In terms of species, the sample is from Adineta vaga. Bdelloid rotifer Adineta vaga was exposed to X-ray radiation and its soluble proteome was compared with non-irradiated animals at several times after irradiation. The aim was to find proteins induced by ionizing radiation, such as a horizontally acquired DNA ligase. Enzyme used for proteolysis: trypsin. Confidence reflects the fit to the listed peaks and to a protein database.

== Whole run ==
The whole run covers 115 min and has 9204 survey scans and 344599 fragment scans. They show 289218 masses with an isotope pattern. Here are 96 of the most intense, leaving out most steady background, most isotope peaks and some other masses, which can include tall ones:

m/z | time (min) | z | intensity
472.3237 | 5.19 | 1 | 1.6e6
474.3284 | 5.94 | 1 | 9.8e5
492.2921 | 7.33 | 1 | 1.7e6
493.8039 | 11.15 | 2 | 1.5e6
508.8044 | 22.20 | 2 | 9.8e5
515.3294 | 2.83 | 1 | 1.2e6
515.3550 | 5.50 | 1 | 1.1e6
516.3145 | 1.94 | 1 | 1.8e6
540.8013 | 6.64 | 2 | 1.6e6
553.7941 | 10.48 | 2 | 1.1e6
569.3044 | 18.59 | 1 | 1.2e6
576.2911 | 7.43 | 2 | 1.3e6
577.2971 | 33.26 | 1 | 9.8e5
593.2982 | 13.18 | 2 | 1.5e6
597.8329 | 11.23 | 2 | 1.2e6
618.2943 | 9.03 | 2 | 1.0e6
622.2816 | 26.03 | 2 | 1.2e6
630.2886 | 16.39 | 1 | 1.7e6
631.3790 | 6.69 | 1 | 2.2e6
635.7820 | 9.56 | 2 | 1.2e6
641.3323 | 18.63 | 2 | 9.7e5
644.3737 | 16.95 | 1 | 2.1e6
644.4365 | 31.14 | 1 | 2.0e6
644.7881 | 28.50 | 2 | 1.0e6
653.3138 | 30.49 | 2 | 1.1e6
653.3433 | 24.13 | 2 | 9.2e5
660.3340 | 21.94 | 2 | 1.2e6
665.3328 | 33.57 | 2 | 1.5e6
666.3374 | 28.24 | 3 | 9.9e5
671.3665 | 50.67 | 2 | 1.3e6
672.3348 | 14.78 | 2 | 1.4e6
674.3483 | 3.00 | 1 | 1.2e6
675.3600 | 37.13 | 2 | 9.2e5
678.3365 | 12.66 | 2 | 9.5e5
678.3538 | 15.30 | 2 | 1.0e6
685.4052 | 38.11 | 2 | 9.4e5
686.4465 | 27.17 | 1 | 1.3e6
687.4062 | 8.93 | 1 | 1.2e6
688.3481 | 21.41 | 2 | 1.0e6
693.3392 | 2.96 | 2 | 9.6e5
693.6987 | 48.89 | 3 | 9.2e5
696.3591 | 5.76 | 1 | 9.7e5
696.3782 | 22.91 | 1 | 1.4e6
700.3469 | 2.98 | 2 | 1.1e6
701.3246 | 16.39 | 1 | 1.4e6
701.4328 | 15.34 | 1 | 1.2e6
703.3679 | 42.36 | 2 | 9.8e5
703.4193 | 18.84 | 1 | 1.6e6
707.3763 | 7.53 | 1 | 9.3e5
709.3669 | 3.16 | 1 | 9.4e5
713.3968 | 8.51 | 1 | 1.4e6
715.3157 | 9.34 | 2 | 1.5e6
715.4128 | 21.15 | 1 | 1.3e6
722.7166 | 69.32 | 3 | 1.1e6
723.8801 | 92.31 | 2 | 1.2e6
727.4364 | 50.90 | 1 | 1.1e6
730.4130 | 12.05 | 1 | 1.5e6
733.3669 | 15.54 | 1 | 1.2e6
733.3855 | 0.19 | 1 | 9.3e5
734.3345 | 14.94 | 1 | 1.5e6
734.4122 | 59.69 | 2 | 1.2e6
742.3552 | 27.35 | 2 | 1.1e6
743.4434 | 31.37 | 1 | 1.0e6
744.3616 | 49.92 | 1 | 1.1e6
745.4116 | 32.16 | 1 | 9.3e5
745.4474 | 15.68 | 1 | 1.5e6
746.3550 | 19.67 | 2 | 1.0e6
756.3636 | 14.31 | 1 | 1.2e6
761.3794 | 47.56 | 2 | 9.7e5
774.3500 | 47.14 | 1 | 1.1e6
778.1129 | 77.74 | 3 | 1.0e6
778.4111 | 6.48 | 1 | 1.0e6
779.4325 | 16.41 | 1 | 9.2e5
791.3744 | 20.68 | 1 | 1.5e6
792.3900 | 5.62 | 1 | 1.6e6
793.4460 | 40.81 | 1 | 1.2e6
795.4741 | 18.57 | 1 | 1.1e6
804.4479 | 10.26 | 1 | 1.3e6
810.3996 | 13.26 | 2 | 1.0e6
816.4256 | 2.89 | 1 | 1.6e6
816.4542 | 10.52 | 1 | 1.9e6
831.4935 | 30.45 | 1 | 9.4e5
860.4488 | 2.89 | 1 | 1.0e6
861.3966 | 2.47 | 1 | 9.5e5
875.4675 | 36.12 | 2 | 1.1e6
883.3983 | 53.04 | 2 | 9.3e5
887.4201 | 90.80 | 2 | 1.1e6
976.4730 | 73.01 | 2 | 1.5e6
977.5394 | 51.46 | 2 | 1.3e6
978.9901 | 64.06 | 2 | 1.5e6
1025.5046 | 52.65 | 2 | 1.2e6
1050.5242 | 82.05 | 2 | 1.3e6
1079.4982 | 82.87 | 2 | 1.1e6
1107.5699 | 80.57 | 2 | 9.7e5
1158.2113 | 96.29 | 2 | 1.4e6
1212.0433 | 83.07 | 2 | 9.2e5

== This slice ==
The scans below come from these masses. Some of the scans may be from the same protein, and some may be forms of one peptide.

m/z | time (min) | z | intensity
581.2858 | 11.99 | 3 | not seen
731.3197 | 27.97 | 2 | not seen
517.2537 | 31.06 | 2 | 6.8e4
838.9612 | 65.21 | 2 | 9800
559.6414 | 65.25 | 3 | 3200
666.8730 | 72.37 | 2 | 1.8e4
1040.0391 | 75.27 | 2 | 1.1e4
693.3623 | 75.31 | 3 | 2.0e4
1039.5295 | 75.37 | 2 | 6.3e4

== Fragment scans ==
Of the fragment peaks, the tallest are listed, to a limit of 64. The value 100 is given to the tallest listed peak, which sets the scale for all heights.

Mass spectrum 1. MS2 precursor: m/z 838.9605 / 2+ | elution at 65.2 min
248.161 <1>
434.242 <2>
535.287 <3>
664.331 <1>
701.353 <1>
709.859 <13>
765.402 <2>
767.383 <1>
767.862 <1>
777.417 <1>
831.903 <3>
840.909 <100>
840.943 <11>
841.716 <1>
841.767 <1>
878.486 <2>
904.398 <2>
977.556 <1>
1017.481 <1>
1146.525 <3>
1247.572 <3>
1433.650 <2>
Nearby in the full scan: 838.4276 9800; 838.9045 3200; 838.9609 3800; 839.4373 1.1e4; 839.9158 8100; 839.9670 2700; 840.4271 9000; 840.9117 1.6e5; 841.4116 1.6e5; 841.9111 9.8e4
Identified fragments:
765.40	y6
878.49	y7
977.56	y8
Match: TDKNQLVLGYWAIR
Est. probability: 55%
Other contenders: other (45%)

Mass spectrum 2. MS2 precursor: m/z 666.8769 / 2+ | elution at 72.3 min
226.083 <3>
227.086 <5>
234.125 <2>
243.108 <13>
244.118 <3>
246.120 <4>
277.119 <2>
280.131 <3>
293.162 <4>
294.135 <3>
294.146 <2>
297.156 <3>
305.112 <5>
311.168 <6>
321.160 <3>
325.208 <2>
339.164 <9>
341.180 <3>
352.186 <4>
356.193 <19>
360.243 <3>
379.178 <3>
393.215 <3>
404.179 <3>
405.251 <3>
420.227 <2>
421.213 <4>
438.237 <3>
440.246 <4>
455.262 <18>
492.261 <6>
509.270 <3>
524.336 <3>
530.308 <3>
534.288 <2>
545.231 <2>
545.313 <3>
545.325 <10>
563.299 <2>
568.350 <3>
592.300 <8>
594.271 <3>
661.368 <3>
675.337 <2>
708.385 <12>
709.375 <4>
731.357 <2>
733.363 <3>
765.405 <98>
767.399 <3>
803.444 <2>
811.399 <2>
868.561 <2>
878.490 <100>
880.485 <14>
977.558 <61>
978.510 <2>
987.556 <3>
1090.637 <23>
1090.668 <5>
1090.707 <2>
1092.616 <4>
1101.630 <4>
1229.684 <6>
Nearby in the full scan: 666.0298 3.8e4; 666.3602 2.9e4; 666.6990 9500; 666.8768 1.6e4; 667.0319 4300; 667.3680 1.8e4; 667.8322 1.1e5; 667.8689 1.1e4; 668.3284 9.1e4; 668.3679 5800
Identified fragments:
545.33	y4
708.39	y5
765.41	y6
878.49	y7
977.56	y8
1090.64	y9
243.11	b2
356.19	b3
455.26	b4
568.35	b5
226.08	b2-NH3
339.16	b3-NH3
438.24	b4-NH3
Match: NQLVLGYWAIR
Est. probability: 90%
Other contenders: NQLVLGYWALR (10%)
I/L variants: identical fragment masses.

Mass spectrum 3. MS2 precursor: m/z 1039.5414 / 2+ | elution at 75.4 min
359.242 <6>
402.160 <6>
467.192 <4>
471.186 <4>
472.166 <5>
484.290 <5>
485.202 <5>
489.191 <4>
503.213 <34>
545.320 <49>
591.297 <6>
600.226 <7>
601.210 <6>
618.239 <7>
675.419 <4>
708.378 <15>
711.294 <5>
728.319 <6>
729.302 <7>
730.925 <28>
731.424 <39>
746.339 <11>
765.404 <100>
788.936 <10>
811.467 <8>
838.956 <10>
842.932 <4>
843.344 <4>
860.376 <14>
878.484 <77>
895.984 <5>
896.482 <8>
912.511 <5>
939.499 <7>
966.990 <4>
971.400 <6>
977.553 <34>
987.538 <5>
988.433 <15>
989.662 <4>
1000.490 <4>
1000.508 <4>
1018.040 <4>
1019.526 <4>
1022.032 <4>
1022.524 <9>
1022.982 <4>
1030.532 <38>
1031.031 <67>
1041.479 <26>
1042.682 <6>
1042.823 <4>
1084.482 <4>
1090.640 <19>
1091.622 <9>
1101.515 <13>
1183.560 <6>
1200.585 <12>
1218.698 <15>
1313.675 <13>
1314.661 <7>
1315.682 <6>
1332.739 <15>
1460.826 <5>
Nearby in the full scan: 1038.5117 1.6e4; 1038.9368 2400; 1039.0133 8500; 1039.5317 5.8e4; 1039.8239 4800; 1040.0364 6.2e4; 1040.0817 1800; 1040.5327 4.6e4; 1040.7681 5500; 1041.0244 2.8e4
Against scan 2, the neutral mass is about 745.33 Da heavier. Shared peaks include that scan's y4, y5, y6, y7, y8 and y9. Shifted by that mass: scan 2's b2 to 988.43 (b9 here), b3 to 1101.52 (b10 here), b4 to 1200.59 (b11 here), b5 to 1313.68 (b12 here).
Identified fragments:
359.24	y3
545.32	y4
708.38	y5
765.40	y6
878.48	y7
977.55	y8
1090.64	y9
1218.70	y10
1332.74	y11
1460.83	y12
730.93	y12++
838.96	y14++
895.98	y15++
939.50	y16++
402.16	b4
503.21	b5
618.24	b6
746.34	b7
860.38	b8
988.43	b9
1101.52	b10
1200.59	b11
1313.68	b12
485.20	b5-H2O
600.23	b6-H2O
601.21	b6-NH3
728.32	b7-H2O
729.30	b7-NH3
843.34	b8-NH3
971.40	b9-NH3
1084.48	b10-NH3
1183.56	b11-NH3
1030.53	parent-H2O++
1031.03	parent-NH3++
484.29	internal-KNQL
731.42	y12++ isotope
896.48	y15++ isotope
Match: [Acetyl]-SASNTDKNQLVLGYWAIR
Est. probability: 99%

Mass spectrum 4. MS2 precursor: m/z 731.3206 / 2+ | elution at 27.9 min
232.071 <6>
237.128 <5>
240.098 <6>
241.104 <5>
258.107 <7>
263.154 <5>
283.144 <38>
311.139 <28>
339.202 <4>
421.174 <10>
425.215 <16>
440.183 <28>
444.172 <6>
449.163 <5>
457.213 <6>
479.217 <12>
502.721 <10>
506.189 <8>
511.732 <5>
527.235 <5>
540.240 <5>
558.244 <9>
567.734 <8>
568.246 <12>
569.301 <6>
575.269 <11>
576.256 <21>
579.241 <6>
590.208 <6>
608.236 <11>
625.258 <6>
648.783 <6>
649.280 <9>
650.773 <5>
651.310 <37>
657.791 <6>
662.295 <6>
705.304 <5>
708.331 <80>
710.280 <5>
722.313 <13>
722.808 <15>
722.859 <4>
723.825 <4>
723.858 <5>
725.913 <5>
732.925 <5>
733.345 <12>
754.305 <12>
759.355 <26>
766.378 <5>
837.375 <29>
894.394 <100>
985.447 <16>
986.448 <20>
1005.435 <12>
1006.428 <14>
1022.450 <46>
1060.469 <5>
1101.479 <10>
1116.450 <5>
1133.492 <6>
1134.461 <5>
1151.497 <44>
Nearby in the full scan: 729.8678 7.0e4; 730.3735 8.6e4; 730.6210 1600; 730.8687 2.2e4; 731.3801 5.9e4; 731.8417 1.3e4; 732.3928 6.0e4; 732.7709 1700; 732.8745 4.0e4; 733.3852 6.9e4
Identified fragments:
651.31	y5
708.33	y6
837.38	y7
894.39	y8
1022.45	y9
511.73	y9++
1151.50	y10
576.26	y10++
657.79	y11++
311.14	b2
440.18	b3
568.25	b4
625.26	b5
754.31	b6
1005.44	y9-NH3
502.72	y9-H2O++
1133.49	y10-H2O
1134.46	y10-NH3
567.73	y10-NH3++
648.78	y11-H2O++
608.24	b5-NH3
283.14	a2
722.31	parent-H2O++
722.81	parent-NH3++
240.10	internal-EQ-H2O
258.11	internal-EQ
421.17	internal-YEQ
444.17	internal-EQGE
649.28	y11-H2O++ isotope
Match: FYEQGEGP[Oxidation]EFSR
Est. probability: 35%
Other contenders: other (65%)

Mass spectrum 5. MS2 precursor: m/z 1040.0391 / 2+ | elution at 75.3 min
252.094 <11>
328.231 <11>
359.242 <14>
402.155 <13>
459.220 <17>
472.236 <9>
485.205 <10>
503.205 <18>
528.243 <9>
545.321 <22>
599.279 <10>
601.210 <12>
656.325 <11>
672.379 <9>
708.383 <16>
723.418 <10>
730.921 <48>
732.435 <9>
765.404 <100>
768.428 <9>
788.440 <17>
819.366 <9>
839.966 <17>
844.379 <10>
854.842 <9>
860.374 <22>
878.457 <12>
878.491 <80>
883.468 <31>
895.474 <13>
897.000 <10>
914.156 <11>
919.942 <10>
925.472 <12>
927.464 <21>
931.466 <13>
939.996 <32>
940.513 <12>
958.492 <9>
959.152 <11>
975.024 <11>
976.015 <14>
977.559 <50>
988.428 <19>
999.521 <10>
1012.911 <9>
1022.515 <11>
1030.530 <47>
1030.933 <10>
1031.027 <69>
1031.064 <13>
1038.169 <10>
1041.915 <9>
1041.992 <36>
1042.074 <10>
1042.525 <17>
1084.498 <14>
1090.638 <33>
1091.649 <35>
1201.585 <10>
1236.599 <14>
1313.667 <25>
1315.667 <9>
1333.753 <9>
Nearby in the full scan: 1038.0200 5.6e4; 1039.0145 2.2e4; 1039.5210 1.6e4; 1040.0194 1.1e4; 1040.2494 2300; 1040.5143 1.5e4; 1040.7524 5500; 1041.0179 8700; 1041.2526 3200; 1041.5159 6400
Compared with scan 2, this peptide measures about 746.32 Da heavier. Recurring here: that scan's y4, y5, y6, y7, y8 and y9. Shifted by that mass: scan 2's b4 to 1201.59 (b11 here).
Identified fragments:
359.24	y3
545.32	y4
708.38	y5
765.40	y6
878.49	y7
977.56	y8
1090.64	y9
730.92	y12++
788.44	y13++
940.00	y16++
1201.59	b11
931.47	y16-NH3++
601.21	b6-H2O
1084.50	b10-H2O
1031.03	parent-H2O++
459.22	internal-TDKN
1091.65	y9 isotope
Match: [Acetyl]-SASDTDKNQLVLGYWAIR
Est. probability: 99%

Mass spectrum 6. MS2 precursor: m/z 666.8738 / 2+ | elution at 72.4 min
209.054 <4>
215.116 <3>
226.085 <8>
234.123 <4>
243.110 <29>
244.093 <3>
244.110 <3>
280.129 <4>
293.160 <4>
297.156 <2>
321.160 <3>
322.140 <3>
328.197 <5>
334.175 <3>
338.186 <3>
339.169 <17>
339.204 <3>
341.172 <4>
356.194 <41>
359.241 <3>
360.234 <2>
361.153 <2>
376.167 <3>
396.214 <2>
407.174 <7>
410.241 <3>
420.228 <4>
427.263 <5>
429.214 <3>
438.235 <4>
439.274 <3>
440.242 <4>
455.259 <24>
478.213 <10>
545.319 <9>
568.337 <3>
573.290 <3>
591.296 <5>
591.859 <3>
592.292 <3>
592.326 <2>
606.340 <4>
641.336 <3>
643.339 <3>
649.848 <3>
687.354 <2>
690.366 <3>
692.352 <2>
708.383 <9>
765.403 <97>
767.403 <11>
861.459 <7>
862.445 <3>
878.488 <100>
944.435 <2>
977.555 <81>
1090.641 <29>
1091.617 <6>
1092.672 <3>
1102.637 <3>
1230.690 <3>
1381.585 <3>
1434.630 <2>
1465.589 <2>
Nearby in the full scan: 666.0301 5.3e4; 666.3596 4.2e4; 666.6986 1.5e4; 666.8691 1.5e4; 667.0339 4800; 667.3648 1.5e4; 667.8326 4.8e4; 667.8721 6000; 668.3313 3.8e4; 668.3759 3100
The same precursor as scan 2 and at about the same time. Shared peaks include scan 2's b3, b4, y4, y5, y6, y7, y8 and y9.
Identified fragments:
359.24	y3
545.32	y4
708.38	y5
765.40	y6
878.49	y7
977.56	y8
1090.64	y9
243.11	b2
356.19	b3
455.26	b4
861.46	y7-NH3
226.09	b2-NH3
338.19	b3-H2O
339.17	b3-NH3
438.24	b4-NH3
215.12	a2
328.20	a3
427.26	a4
334.18	internal-LGY
407.17	internal-GYW
Match: NQLVLGYWAIR
Est. probability: 90%
Other contenders: NQLVLGYWALR (10%)
I/L variants: identical fragment masses.

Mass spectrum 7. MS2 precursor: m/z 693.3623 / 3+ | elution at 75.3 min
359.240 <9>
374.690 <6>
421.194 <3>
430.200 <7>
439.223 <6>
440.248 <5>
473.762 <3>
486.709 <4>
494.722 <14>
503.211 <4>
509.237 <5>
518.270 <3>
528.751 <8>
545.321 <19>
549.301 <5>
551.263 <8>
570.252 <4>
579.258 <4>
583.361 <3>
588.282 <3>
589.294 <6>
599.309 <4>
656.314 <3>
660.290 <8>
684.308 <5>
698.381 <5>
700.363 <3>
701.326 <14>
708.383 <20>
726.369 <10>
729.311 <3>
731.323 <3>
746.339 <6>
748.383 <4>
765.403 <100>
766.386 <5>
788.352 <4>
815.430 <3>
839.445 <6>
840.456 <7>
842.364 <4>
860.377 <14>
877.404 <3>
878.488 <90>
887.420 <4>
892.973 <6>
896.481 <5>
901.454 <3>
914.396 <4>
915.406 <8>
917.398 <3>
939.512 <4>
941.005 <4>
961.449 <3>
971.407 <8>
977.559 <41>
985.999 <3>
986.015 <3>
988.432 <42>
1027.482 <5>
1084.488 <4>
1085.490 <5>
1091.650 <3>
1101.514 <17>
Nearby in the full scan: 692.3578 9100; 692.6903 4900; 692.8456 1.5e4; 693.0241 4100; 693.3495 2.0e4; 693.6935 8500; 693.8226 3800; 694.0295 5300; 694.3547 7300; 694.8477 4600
The same neutral mass as scan 3, in a different charge state and at about the same time. Shared peaks include that scan's b9, b10, y3, y4, y5, y6, y7 and y8.
Identified fragments:
359.24	y3
545.32	y4
708.38	y5
765.40	y6
878.49	y7
977.56	y8
503.21	b5
746.34	b7
860.38	b8
988.43	b9
494.72	b9++
1101.51	b10
551.26	b10++
748.38	y6-NH3
374.69	y6-NH3++
729.31	b7-NH3
842.36	b8-H2O
971.41	b9-NH3
1084.49	b10-NH3
887.42	b16-NH3++
Match: [Acetyl]-SASNTDKNQLVLGYWAIR
Est. probability: 99%

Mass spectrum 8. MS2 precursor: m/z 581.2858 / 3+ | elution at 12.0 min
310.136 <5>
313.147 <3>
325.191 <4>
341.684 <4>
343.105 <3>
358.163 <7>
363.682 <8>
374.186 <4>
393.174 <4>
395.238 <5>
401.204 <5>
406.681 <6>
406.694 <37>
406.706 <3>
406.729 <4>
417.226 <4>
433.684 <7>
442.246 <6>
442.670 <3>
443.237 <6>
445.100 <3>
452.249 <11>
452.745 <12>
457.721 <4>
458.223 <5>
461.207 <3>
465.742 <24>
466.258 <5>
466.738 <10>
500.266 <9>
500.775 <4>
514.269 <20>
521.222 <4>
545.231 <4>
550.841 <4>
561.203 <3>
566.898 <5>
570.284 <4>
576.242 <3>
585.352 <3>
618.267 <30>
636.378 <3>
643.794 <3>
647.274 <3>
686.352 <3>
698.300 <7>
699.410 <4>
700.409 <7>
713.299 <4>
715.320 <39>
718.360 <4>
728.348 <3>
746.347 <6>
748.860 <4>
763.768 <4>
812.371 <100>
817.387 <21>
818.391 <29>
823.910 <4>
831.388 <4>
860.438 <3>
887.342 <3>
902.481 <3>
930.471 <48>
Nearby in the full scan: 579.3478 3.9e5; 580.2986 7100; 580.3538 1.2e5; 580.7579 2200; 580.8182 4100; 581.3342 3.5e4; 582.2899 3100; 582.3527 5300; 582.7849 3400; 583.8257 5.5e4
Identified fragments:
521.22	y4
618.27	y5
715.32	y6
358.16	y6++
812.37	y7
406.69	y7++
746.35	b6
817.39	b7
930.47	b8
465.74	b8++
514.27	b9++
698.30	y6-NH3
728.35	b6-H2O
718.36	a6
902.48	a8
458.22	internal-KEEA
Match: KKEEAC[Carbamidomethyl]ALPPPC[Carbamidomethyl]EGR
Est. probability: 90%

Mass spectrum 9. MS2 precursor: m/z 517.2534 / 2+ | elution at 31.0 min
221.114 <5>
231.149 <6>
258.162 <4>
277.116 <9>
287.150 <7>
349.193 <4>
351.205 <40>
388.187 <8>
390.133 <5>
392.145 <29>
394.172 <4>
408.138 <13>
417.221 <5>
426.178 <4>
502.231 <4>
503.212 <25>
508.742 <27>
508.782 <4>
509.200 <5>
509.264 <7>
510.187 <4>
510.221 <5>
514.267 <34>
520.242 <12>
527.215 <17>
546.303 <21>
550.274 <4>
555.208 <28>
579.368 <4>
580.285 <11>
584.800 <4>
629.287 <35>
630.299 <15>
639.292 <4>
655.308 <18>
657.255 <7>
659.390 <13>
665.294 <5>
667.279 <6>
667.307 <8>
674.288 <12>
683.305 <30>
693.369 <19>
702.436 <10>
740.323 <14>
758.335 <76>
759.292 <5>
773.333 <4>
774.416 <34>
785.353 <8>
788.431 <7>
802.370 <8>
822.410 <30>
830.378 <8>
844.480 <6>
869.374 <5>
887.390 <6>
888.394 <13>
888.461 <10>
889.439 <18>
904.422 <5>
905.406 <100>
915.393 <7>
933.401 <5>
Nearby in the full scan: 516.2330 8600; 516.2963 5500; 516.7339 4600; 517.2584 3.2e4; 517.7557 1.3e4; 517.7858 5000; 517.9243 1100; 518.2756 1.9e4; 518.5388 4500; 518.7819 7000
Identified fragments:
351.21	y3
514.27	y4
629.29	y5
758.34	y6
905.41	y7
520.24	b4
683.31	b5
830.38	b6
887.39	b7
740.32	y6-H2O
888.39	y7-NH3
258.16	b2-H2O
388.19	b3-NH3
502.23	b4-H2O
503.21	b4-NH3
665.29	b5-H2O
869.37	b7-H2O
655.31	a5
508.74	parent-NH3++
277.12	internal-FE
390.13	internal-EDY-H2O
392.15	internal-FED
408.14	internal-EDY
555.21	internal-FEDY
Match: KFEDYFGK
Est. probability: 99%

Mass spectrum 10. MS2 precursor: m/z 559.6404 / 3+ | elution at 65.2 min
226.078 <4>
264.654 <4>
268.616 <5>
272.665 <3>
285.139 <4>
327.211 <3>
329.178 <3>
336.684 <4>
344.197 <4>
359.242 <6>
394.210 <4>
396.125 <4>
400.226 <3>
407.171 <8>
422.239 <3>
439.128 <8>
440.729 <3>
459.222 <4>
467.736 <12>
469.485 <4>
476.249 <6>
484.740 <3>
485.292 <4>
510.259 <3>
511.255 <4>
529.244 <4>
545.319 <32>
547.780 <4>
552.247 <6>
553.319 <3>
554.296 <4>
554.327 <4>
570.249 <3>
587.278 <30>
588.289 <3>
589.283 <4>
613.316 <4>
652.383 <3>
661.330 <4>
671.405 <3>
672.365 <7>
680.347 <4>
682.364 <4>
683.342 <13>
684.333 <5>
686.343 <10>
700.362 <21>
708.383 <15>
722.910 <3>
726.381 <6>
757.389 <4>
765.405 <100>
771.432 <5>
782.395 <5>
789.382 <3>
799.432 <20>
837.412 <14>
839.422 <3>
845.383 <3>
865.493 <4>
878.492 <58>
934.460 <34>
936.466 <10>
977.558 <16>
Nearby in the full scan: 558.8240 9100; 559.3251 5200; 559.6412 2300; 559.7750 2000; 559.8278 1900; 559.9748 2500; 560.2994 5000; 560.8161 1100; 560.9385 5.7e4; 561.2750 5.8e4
Against scan 2, the neutral mass is about 344.16 Da heavier. Recurring here: scan 2's y4, y5, y6, y7 and y8. Moved by the same mass: scan 2's b2 to 587.28 (b5 here), b3 to 700.36 (b6 here), b4 to 799.43 (b7 here).
Identified fragments:
359.24	y3
545.32	y4
708.38	y5
765.41	y6
878.49	y7
977.56	y8
459.22	b4
587.28	b5
700.36	b6
799.43	b7
264.65	y4-NH3++
570.25	b5-NH3
285.14	b5-H2O++
683.34	b6-NH3
672.37	a6
771.43	a7
407.17	internal-GYW
Match: TDKNQLVLGYWAIR
Est. probability: 95%
Other contenders: TDKNQLVLGYWALR (5%)
I/L variants: identical fragment masses.

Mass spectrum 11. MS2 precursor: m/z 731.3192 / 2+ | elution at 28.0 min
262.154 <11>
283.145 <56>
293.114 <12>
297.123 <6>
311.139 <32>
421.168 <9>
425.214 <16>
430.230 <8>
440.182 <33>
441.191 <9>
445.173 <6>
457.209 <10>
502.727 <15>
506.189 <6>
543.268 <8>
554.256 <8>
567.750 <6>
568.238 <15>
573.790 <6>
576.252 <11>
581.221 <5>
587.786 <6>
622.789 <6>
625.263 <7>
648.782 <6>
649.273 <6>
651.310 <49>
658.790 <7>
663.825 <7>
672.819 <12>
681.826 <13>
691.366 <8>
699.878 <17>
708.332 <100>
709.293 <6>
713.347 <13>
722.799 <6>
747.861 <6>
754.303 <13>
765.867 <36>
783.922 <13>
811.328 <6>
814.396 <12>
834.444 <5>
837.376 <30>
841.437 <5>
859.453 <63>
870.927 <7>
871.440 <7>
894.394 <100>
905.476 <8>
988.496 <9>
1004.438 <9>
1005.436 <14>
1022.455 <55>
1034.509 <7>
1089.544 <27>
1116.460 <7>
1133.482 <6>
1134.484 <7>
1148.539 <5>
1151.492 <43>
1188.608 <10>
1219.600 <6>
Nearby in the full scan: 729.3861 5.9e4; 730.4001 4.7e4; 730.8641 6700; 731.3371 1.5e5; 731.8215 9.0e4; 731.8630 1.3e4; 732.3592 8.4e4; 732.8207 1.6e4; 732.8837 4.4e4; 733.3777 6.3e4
Identified fragments: no ion series assigned
Match: no confident match

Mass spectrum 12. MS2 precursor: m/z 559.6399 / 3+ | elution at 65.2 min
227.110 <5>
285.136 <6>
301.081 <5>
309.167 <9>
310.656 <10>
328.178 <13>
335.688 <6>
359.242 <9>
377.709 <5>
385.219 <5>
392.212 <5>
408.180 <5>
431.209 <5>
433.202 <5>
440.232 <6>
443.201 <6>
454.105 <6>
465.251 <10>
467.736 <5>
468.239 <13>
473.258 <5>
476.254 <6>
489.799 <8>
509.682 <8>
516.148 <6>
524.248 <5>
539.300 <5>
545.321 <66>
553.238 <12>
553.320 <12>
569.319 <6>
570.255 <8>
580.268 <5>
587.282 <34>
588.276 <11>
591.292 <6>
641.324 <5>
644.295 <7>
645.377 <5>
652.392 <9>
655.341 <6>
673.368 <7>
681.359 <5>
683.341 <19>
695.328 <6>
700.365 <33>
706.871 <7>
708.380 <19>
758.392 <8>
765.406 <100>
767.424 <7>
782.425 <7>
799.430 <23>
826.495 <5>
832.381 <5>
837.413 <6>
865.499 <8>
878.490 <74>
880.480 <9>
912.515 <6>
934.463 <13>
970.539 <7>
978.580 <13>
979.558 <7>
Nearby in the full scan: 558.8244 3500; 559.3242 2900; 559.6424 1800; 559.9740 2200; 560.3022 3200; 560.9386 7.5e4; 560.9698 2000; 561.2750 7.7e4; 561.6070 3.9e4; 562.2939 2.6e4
Same precursor as scan 10 and at about the same time. Recurring here: that scan's b5, b6, b7, y3, y4, y5, y6 and y7.
Identified fragments:
359.24	y3
545.32	y4
708.38	y5
765.41	y6
878.49	y7
587.28	b5
700.37	b6
799.43	b7
912.52	b8
570.26	b5-NH3
285.14	b5-H2O++
683.34	b6-NH3
Match: TDKNQLVLGYWAIR
Est. probability: 95%
Other contenders: TDKNQLVLGYWALR (5%)
I/L variants: identical fragment masses.

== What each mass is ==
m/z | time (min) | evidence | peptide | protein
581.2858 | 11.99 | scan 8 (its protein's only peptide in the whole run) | KKEEAC[Carbamidomethyl]ALPPPC[Carbamidomethyl]EGR | Complexin (A0A815QLQ3) (rests on one peptide)
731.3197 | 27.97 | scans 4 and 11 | FYEQGEGP[Oxidation]EFSR (only a guess) | a variant or close relative of glutathione transferase (A0A815AGC1), if the peptide is right
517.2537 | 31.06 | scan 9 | KFEDYFGK | a variant or close relative of glutathione transferase (A0A815AGC1)
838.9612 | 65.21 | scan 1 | TDKNQLVLGYWAIR (uncertain) | glutathione transferase (A0A815AGC1), if the peptide is right
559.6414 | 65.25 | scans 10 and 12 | TDKNQLVLGYWAIR | glutathione transferase (A0A815AGC1)
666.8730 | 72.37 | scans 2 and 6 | NQLVLGYWAIR | glutathione transferase (A0A815AGC1)
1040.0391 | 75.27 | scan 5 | [Acetyl]-SASDTDKNQLVLGYWAIR | a variant or close relative of glutathione transferase (A0A815AGC1)
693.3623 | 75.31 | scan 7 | [Acetyl]-SASNTDKNQLVLGYWAIR | a variant or close relative of glutathione transferase (A0A815AGC1)
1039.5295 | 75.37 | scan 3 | [Acetyl]-SASNTDKNQLVLGYWAIR | a variant or close relative of glutathione transferase (A0A815AGC1)

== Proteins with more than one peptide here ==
- Scans 2, 3, 5, 6, 7, 9, 10 and 12: 5 peptides of glutathione transferase (IZO911_LOCUS31669, A0A815AGC1, Adineta steineri) or of its close relatives. Scans 1 and 4 may belong here too.